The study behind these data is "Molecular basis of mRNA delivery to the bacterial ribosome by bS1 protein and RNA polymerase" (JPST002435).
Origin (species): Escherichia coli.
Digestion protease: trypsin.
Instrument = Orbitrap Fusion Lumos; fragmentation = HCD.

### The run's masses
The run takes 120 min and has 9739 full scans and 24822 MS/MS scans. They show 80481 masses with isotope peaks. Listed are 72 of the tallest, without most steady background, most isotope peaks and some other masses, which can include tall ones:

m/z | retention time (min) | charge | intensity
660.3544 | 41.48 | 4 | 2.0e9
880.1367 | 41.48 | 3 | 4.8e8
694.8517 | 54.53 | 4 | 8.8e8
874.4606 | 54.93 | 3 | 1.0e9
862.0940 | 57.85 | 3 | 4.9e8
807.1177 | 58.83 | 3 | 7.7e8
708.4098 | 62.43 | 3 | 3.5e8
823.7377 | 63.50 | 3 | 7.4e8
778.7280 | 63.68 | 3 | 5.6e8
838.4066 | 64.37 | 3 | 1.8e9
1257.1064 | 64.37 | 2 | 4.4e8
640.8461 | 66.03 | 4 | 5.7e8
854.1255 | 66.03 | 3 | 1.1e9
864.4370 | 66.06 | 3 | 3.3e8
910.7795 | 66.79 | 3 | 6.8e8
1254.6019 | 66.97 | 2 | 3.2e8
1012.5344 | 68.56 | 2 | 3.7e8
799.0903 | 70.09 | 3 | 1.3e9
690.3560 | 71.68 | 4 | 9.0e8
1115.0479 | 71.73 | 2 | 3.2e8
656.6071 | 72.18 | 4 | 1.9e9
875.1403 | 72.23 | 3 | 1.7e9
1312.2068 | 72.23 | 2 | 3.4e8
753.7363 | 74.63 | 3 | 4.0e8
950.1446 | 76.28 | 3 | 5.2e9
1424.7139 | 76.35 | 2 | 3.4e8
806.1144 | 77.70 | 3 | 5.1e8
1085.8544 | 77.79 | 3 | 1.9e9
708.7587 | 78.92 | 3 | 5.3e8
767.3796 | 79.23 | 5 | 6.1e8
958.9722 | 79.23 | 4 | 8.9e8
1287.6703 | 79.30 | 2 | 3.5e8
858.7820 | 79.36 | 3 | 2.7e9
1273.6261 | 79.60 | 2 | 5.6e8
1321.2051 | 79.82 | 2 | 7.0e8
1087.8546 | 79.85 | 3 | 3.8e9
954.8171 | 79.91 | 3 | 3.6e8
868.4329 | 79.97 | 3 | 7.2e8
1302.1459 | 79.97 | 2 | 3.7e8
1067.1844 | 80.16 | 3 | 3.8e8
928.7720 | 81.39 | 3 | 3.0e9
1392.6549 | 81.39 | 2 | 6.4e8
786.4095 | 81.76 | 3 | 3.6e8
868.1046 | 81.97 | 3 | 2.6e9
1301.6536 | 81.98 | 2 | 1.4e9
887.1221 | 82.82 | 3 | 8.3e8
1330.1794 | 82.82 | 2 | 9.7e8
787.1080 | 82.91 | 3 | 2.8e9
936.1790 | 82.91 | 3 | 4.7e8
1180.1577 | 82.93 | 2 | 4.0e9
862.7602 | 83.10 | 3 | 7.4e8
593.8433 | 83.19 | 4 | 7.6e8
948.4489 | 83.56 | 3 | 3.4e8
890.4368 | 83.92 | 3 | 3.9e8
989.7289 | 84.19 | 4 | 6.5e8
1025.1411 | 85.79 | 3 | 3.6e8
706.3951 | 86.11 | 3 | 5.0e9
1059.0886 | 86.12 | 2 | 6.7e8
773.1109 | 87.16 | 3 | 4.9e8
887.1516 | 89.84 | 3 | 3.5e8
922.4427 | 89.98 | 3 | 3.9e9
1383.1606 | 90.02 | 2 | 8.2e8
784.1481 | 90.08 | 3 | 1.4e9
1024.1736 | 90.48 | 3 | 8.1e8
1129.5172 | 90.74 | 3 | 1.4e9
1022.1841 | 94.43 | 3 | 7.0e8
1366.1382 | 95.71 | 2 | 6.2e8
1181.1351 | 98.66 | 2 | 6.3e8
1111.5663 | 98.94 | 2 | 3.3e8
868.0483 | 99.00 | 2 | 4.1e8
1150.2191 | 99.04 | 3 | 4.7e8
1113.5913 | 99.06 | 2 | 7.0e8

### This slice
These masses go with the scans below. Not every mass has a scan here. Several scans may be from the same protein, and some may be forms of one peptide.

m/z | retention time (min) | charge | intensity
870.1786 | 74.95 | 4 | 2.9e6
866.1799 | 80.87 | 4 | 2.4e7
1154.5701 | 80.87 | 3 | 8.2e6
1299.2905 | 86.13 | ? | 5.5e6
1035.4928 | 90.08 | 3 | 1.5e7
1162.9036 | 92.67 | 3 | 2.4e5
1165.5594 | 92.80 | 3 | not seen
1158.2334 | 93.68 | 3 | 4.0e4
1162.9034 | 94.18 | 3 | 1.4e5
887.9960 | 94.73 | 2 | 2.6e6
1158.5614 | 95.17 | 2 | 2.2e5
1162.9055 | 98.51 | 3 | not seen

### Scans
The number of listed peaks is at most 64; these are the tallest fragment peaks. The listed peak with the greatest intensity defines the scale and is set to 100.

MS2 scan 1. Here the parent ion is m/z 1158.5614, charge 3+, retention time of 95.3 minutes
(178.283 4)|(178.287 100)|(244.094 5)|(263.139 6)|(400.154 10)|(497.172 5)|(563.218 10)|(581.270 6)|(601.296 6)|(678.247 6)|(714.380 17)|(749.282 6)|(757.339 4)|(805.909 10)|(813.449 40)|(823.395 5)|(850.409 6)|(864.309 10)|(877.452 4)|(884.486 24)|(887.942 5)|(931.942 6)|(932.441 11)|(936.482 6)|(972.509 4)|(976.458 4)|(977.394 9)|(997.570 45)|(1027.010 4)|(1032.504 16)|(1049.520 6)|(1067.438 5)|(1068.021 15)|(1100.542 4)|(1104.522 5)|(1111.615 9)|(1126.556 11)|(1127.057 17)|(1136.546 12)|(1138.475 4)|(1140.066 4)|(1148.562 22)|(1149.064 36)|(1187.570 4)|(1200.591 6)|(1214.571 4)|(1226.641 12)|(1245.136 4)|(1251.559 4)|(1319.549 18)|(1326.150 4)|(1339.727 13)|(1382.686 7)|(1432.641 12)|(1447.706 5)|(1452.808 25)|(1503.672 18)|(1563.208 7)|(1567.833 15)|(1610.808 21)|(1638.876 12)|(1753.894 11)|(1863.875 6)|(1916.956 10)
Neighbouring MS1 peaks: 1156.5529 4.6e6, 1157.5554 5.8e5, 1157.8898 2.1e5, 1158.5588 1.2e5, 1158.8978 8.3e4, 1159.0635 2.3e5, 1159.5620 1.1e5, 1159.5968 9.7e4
Matched peaks:
- 1610.81: y13
- 932.44: b16(2+)
- 805.91: y13(2+)
- 1382.69: b24(2+)
- 1200.59: y9
- 581.27: y4
- 1863.88: b16
- 936.48: y7
- 823.40: y6
- 1326.15: b23(2+)
Peptide matches:
1. RIEDGIN[+0.9840]QVQC[+57.0215]SVAEYPEAITYLLEQYDR - 0.25
2. RIEDGINQVQC[+57.0215]SVAEYPEAITYLLEQYDR as its M+1 isotope - 0.15
3. anything else - 0.60

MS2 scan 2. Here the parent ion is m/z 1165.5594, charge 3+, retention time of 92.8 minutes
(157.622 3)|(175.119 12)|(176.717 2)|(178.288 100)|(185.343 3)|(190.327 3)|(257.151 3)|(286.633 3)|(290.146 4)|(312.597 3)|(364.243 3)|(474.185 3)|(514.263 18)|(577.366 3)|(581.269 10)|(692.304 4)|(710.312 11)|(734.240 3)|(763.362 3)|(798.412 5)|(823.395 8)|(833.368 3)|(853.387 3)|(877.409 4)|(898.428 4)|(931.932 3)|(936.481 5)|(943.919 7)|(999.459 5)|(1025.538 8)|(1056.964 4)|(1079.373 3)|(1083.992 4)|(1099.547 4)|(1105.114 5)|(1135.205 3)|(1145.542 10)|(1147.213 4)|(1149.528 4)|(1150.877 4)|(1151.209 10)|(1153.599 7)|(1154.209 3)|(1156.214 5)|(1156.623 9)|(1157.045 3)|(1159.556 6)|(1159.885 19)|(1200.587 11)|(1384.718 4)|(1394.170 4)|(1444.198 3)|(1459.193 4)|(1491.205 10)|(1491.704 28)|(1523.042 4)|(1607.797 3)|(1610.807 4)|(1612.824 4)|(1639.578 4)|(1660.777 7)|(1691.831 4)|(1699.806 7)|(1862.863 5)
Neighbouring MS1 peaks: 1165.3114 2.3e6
Matched peaks:
- 1491.70: y25(2+) isotope
- 1159.89: precursor-NH3(3+)
- 514.26: b4
- 175.12: y1
- 710.31: y5
- 1200.59: y9
- 581.27: y4
- 1491.21: y25(2+)
- 823.40: y6
- 1025.54: b9
- 1153.60: b10
- 1660.78: b28(2+)
- 1699.81: b15
- 1159.56: precursor-H2O(3+)
- 936.48: y7
- 798.41: b7
- 1862.86: b16
- 1099.55: y8
- 898.43: y14(2+)
- 290.15: y2
- 1384.72: y11
- 692.30: y5-H2O
- 931.93: b16(2+)
Peptide matches:
1. RIEDGINQVQC[+57.0215]SVAEYPEAITYLLEQYDR plus a sodium ion in place of a proton (+21.982 Da), site not determined - 0.90

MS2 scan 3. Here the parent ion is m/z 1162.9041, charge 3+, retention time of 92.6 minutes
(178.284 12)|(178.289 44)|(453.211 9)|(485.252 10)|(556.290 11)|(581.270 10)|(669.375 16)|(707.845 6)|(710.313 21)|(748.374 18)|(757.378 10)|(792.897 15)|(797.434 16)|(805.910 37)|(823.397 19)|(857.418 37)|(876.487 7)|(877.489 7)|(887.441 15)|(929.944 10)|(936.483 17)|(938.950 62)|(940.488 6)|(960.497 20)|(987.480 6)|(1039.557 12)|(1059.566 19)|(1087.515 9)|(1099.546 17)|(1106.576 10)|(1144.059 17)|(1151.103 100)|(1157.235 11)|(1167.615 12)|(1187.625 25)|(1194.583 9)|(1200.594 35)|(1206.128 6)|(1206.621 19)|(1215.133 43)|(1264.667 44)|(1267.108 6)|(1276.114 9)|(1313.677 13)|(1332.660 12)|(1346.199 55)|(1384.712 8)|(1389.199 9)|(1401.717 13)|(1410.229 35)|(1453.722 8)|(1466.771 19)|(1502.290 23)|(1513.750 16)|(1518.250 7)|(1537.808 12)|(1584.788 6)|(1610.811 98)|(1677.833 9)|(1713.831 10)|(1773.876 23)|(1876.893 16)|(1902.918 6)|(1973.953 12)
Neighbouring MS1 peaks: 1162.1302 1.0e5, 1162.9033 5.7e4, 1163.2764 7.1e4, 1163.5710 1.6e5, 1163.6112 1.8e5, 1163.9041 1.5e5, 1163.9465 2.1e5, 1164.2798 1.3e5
Matched peaks:
- 1610.81: y13
- 938.95: b16(2+)
- 857.42: b15(2+)
- 805.91: y13(2+)
- 1200.59: y9
- 1773.88: y14
- 710.31: y5
- 823.40: y6
- 748.37: b13-H2O(2+)
- 1144.06: b20(2+)
- 936.48: y7
- 1099.55: y8
- 1876.89: b16
- 1513.75: b13
- 792.90: b14(2+)
- 887.44: y14(2+)
- 1313.68: y10
- 1332.66: b23(2+)
- 1973.95: b17
- 1167.62: b10
- 1039.56: b9
- 1157.24: precursor-NH3(3+)
- 1713.83: b15
- 757.38: b13(2+)
- 929.94: b16-H2O(2+)
- 581.27: y4
- 1194.58: b21(2+)
- 1087.52: b19(2+)
- 1389.20: b24(2+)
- 453.21: y3
- 1276.11: b22(2+)
- 1384.71: y11
- 1453.72: b25(2+)
- 1267.11: b22-H2O(2+)
- 1584.79: b14
- 707.85: b12(2+)
- 940.49: b8
- 1902.92: y15
- 987.48: b17(2+)
Peptide matches:
1. RIE[+14.0157]DGINQVQC[+57.0215]SVAEYPEAITYLLEQYDR - 0.45
2. R[+14.0157]IEDGINQVQC[+57.0215]SVAEYPEAITYLLEQYDR - 0.25
3. RIED[+14.0157]GINQVQC[+57.0215]SVAEYPEAITYLLEQYDR - 0.20
4. anything else - 0.10

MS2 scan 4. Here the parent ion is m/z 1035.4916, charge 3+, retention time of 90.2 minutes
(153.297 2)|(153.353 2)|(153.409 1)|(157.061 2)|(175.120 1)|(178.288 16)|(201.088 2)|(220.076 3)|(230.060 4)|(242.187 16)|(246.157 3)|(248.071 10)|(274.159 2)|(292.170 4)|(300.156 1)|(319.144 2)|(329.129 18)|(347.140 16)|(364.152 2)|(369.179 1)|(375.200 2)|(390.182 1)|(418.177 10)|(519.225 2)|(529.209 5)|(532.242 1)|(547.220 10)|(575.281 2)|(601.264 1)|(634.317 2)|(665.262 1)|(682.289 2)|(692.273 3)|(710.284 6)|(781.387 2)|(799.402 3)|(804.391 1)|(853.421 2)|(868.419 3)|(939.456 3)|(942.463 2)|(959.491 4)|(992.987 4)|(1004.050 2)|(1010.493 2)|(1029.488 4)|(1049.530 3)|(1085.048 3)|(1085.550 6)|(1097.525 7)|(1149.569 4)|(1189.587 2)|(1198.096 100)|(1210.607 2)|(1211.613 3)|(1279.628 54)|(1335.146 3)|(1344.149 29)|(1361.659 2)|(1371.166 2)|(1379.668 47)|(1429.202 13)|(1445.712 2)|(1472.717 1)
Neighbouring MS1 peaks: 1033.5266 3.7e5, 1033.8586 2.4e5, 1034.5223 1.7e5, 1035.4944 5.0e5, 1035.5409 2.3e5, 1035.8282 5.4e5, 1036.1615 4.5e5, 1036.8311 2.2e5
Matched peaks:
- 1198.10: y20(2+)
- 1279.63: y21(2+)
- 1379.67: y23(2+)
- 1344.15: y22(2+)
- 329.13: b3-H2O
- 347.14: b3
- 1429.20: y24(2+)
- 547.22: b5
- 248.07: b2
- 418.18: b4
- 710.28: b6
- 1085.55: y18(2+) isotope
- 529.21: b5-H2O
- 230.06: b2-H2O
- 992.99: y16(2+)
- 959.49: y8
- 1029.49: precursor-H2O(3+)
- 1149.57: y19(2+)
- 220.08: a2
- 1085.05: y18(2+)
- 692.27: b6-H2O
- 1049.53: y17(2+)
- 246.16: y2
- 1335.15: y22-H2O(2+)
- 1189.59: y20-NH3(2+)
- 942.46: y15(2+)
- 575.28: y5
- 319.14: a3
- 364.15: internal-AEY
- 682.29: a6
- 519.23: a5
- 1371.17: y23-NH3(2+)
- 375.20: y3
- 201.09: internal-AE
- 1472.72: y25(2+)
- 390.18: a4
- 175.12: y1
- 300.16: internal-VAE
- 804.39: y13(2+)
Peptide matches:
1. C[+57.0215]SVAEYPEAITYLLEQYDRVEAEEAR - 0.99

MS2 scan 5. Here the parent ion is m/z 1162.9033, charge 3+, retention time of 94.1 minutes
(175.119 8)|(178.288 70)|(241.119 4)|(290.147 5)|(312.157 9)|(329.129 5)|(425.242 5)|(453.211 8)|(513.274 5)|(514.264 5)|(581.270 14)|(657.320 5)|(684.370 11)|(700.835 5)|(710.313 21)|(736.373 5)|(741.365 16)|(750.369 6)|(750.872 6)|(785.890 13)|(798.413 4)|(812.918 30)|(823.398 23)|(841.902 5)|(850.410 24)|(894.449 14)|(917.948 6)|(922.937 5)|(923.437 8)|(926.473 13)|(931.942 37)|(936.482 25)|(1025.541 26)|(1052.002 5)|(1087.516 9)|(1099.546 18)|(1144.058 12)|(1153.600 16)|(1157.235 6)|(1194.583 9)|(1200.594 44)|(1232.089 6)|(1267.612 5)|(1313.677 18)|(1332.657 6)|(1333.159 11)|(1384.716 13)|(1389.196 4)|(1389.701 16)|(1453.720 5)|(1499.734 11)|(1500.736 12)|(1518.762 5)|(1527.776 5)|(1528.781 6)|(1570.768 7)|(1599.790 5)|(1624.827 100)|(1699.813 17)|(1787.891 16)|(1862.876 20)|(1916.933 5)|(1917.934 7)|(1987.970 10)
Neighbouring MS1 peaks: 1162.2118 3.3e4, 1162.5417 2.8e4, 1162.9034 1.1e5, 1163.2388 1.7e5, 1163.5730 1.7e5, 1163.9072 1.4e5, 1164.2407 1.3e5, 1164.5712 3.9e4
Against scan 2, the neutral mass is about 7.97 Da lighter. The peaks in common include scan 2's y2, y4, y5, y6, y7, y8, y9 and y11. Shifted by that mass, divided by the ion's charge: scan 2's y14(2+) to 894.45.
Matched peaks:
- 1624.83: y13
- 1200.59: y9
- 931.94: b16(2+)
- 812.92: y13(2+)
- 1025.54: b9
- 936.48: y7
- 850.41: b15(2+)
- 823.40: y6
- 710.31: y5
- 1862.88: b16
- 1099.55: y8
- 1313.68: y10
- 1699.81: b15
- 1153.60: b10
- 1787.89: y14
- 741.37: b13-H2O(2+)
- 581.27: y4
- 894.45: y14(2+)
- 1384.72: y11
- 926.47: b8
- 785.89: b14(2+)
- 1144.06: b20(2+)
- 1500.74: b13 isotope
- 684.37: b6
- 1333.16: b23(2+) isotope
- 1499.73: b13
- 1987.97: y16
- 312.16: internal-PE[+14.0157]A
- 1087.52: b19(2+)
- 1194.58: b21(2+)
- 453.21: y3
- 923.44: b16-NH3(2+)
- 175.12: y1
- 1917.93: y15 isotope
- 1570.77: b14
- 750.87: b13(2+) isotope
- 1332.66: b23(2+)
- 1157.24: precursor-NH3(3+)
- 1528.78: y12 isotope
- 750.37: b13(2+)
- 922.94: b16-H2O(2+)
- 1267.61: b22-NH3(2+)
- 1453.72: b25(2+)
- 700.84: b12(2+)
- 1052.00: b18(2+)
- 425.24: internal-PE[+14.0157]AI
- 290.15: y2
- 1916.93: y15
- 1527.78: y12
- 514.26: b4
- 841.90: b15-NH3(2+)
- 657.32: b11(2+)
- 513.27: b9(2+)
- 241.12: internal-PE[+14.0157]
- 1389.20: b24(2+)
- 798.41: b7
Peptide matches:
1. RIEDGINQVQC[+57.0215]SVAEYPE[+14.0157]AITYLLEQYDR - 0.90

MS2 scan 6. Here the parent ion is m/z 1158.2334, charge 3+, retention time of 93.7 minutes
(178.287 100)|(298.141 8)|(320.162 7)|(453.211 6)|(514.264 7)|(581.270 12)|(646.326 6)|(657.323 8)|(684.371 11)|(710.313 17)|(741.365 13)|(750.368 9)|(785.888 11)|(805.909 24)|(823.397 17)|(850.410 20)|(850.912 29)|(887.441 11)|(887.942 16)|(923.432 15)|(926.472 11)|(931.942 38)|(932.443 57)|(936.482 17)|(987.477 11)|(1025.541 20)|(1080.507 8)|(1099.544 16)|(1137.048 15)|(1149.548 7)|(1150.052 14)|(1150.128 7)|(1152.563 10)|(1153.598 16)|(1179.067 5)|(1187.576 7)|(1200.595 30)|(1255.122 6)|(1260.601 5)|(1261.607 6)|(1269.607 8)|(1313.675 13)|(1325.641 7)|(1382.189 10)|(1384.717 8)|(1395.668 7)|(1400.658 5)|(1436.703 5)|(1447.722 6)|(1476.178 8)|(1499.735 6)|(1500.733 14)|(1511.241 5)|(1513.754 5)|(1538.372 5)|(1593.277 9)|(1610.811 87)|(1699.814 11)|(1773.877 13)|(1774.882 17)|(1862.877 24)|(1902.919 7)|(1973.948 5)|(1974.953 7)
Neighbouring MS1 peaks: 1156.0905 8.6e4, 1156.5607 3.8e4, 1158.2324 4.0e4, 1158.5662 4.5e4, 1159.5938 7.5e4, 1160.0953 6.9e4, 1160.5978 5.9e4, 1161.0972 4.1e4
Relative to scan 5, this peptide measures about 14.01 Da lighter. The peaks in common include scan 5's y4, y5, y6, y7, y8, y9, y10 and y11. Shifted by that mass, divided by the ion's charge: scan 5's b19(2+) to 1080.51, b20(2+) to 1137.05, b21(2+) to 1187.58, b23(2+) to 1325.64, b24(2+) to 1382.19.
Matched peaks:
- 1610.81: y13
- 932.44: b16(2+) isotope
- 931.94: b16(2+)
- 1200.60: y9
- 850.91: b15(2+) isotope
- 1862.88: b16
- 805.91: y13(2+)
- 1025.54: b9
- 850.41: b15(2+)
- 1774.88: y14 isotope
- 823.40: y6
- 710.31: y5
- 936.48: y7
- 1153.60: b10
- 1099.54: y8
- 887.94: y14(2+) isotope
- 1137.05: b20(2+)
- 923.43: b16-NH3(2+)
- 1313.68: y10
- 741.37: b13-H2O(2+)
- 1773.88: y14
- 581.27: y4
- 785.89: b14(2+)
- 926.47: b8
- 887.44: y14(2+)
- 987.48: y16(2+)
- 1699.81: b15
- 684.37: b6
- 1152.56: precursor-NH3(3+)
- 1382.19: b24(2+)
- 750.37: b13(2+)
- 657.32: b11(2+)
- 1384.72: y11
- 298.14: internal-PEA
- 1080.51: b19(2+)
- 1974.95: y16 isotope
- 1902.92: y15
- 514.26: b4
- 1187.58: b21(2+)
- 1325.64: b23(2+)
- 453.21: y3
- 1499.74: b13
- 1513.75: y12
- 1179.07: b21-NH3(2+)
- 1973.95: y16
- 1260.60: b22-NH3(2+)
- 1400.66: b12
Peptide matches:
1. RIEDGINQVQC[+57.0215]SVAEYPEAITYLLEQYDR - 0.99

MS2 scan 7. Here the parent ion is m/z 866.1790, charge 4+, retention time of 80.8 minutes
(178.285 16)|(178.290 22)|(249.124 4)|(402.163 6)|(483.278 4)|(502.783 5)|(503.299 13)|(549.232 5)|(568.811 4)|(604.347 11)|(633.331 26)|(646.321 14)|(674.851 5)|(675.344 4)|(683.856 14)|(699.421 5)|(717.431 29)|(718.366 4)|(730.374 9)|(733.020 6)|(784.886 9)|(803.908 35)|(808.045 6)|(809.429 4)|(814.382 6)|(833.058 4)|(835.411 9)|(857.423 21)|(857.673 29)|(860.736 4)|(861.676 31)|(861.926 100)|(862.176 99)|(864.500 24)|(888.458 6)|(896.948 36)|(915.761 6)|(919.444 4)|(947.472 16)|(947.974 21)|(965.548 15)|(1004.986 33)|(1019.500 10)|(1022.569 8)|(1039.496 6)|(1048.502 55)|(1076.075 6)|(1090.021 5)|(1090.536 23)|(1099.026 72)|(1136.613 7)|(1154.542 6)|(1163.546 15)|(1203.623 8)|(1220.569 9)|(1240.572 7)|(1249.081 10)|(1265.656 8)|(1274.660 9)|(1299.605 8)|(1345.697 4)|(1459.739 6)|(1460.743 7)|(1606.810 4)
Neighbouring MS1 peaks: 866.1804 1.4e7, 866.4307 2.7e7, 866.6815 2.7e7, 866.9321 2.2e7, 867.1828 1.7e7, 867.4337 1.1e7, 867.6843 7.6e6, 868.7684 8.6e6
Matched peaks:
- 861.93: precursor-NH3(4+)
- 862.18: precursor-NH3(4+) isotope
- 1099.03: y19(2+)
- 1048.50: y18(2+)
- 896.95: y15(2+)
- 803.91: y14(2+)
- 1004.99: y17(2+)
- 861.68: precursor-H2O(4+)
- 717.43: b6
- 633.33: b11(2+)
- 864.50: b7
- 1090.54: y9
- 947.97: y16(2+) isotope
- 947.47: y16(2+)
- 965.55: b8
- 1163.55: y20(2+)
- 646.32: y5
- 683.86: b12(2+)
- 503.30: b4
- 604.35: b5
- 1019.50: y8
- 1249.08: y22(2+)
- 835.41: b15(2+)
- 1274.66: y11
- 730.37: y13(2+)
- 784.89: b14(2+)
- 1220.57: y21(2+)
- 1265.66: b11
- 1203.62: y10
- 1299.61: y23(2+)
- 1022.57: b9
- 1460.74: y13 isotope
- 1136.61: b10
- 1240.57: y22-NH3(2+)
- 402.16: internal-TGNE
- 915.76: y24(3+)
- 888.46: y7
- 733.02: y19(3+)
- 1039.50: y18-H2O(2+)
- 1459.74: y13
- 1154.54: y20-H2O(2+)
- 674.85: b12-H2O(2+)
- 1090.02: y19-H2O(2+)
- 502.78: b9-H2O(2+)
- 699.42: b6-H2O
- 1606.81: y14
- 483.28: b8(2+)
- 833.06: y22(3+)
- 718.37: b13-H2O(2+)
- 675.34: b12-NH3(2+)
- 568.81: b10(2+)
- 919.44: b16-H2O(2+)
- 249.12: internal-FT
- 1345.70: y12
Peptide matches:
1. KNFITLFTGNETSDTWFNAAIAMNKPWSEK - 0.99

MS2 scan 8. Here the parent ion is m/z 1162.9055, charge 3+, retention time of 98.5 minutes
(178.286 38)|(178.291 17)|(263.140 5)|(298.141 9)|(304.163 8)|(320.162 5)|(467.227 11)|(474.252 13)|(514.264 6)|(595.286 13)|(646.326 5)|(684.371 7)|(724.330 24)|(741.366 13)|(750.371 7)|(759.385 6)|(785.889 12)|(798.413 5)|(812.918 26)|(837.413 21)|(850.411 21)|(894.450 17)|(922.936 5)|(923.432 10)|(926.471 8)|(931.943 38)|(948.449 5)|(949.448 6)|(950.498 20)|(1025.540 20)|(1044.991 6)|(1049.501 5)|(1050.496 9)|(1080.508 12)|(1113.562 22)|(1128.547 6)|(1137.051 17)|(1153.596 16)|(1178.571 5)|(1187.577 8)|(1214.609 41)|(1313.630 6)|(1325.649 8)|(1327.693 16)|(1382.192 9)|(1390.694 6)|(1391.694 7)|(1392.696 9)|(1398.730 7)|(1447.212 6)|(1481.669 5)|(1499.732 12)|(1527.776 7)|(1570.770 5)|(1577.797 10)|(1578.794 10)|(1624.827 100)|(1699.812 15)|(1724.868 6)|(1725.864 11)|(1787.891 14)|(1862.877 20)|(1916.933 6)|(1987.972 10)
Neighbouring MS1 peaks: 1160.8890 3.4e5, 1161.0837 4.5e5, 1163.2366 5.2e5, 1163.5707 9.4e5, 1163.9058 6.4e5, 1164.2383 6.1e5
Matched peaks: -
Peptide matches: no confident match

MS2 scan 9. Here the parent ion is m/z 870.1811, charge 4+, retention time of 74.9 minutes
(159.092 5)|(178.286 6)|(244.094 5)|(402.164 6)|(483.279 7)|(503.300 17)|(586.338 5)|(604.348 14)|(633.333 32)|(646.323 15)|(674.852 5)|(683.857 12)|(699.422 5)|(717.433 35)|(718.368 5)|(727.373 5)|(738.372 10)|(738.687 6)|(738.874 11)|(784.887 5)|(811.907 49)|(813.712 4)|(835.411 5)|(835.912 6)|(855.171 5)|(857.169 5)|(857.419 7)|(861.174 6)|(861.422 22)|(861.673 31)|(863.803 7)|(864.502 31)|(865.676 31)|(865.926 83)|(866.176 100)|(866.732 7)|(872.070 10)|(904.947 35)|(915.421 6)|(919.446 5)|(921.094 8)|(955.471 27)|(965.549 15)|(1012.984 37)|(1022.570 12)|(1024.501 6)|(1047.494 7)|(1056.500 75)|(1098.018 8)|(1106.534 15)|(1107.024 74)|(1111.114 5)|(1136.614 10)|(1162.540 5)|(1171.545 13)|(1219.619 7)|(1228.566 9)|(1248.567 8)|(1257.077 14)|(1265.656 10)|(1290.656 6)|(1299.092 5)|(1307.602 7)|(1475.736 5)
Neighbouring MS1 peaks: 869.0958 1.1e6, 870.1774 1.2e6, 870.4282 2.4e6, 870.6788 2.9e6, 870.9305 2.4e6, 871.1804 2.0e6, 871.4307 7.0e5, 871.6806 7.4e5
Compared with scan 7, the neutral mass is about 16.01 Da heavier. Recurring here: scan 7's b9, b10, b11, b11(2+), b12(2+), b14(2+), b15(2+) and y5. Moved by the same mass, divided by the ion's charge: scan 7's y9 to 1106.53, y10 to 1219.62, y11 to 1290.66, y13 to 1475.74, y13(2+) to 738.37.
Matched peaks:
- 866.18: precursor-NH3(4+) isotope
- 865.93: precursor-NH3(4+)
- 1056.50: y18(2+)
- 1107.02: y19(2+)
- 811.91: y14(2+)
- 1012.98: y17(2+)
- 717.43: b6
- 904.95: y15(2+)
- 633.33: b11(2+)
- 864.50: b7
- 865.68: precursor-H2O(4+)
- 955.47: y16(2+)
- 503.30: b4
- 965.55: b8
- 1106.53: y9
- 646.32: y5
- 1257.08: y22(2+)
- 604.35: b5
- 1171.55: y20(2+)
- 683.86: b12(2+)
- 1022.57: b9
- 738.87: y13(2+) isotope
- 738.37: y13(2+)
- 1265.66: b11
- 872.07: y23(3+)
- 1136.61: b10
- 1228.57: y21(2+)
- 1098.02: y19-H2O(2+)
- 1248.57: y22-NH3(2+)
- 921.09: y24(3+)
- 1219.62: y10
- 1047.49: y18-H2O(2+)
- 483.28: b8(2+)
- 1307.60: y23(2+)
- 402.16: internal-TGNE
- 835.91: b15(2+) isotope
- 1024.50: y18-CH4SO(2+)
- 1290.66: y11
- 159.09: imm. W
- 674.85: b12-H2O(2+)
- 718.37: b13-H2O(2+)
- 1475.74: y13
- 1162.54: y20-H2O(2+)
- 784.89: b14(2+)
- 586.34: b5-H2O
- 699.42: b6-H2O
- 244.09: internal-NE
- 835.41: b15(2+)
- 919.45: b16-H2O(2+)
- 727.37: b13(2+)
- 1299.09: y23-NH3(2+)
Peptide matches:
1. KNFITLFTGNETSDTWFNAAIAM[+15.9949]NKPWSEK - 0.99

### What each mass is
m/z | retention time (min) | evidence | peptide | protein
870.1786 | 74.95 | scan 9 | KNFITLFTGNETSDTWFNAAIAM[+15.9949]NKPWSEK | rpoD
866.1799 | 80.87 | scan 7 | KNFITLFTGNETSDTWFNAAIAMNKPWSEK | rpoD
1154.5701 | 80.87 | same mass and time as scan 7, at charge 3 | KNFITLFTGNETSDTWFNAAIAMNKPWSEK | rpoD
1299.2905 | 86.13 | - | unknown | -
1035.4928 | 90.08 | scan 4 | C[+57.0215]SVAEYPEAITYLLEQYDRVEAEEAR | rpoD
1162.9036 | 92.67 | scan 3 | RIE[+14.0157]DGINQVQC[+57.0215]SVAEYPEAITYLLEQYDR (site uncertain) | rpoD
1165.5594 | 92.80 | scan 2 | RIEDGINQVQC[+57.0215]SVAEYPEAITYLLEQYDR with a sodium ion in place of a proton (+21.982 Da) (unlocalised) | rpoD
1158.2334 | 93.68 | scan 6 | RIEDGINQVQC[+57.0215]SVAEYPEAITYLLEQYDR | rpoD
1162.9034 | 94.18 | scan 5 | RIEDGINQVQC[+57.0215]SVAEYPE[+14.0157]AITYLLEQYDR | rpoD
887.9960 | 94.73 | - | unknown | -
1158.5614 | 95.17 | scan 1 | RIEDGIN[+0.9840]QVQC[+57.0215]SVAEYPEAITYLLEQYDR (only a guess) | rpoD, if the peptide is right
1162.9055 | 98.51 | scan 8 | unknown | -

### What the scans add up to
- Scans 2, 3, 4, 5, 6, 7 and 9: 3 peptides of RNA polymerase sigma factor RpoD (rpoD, P00579). These scans cover residues 122-157 and 300-329 of its 613 residues. Scan 1 may belong here too.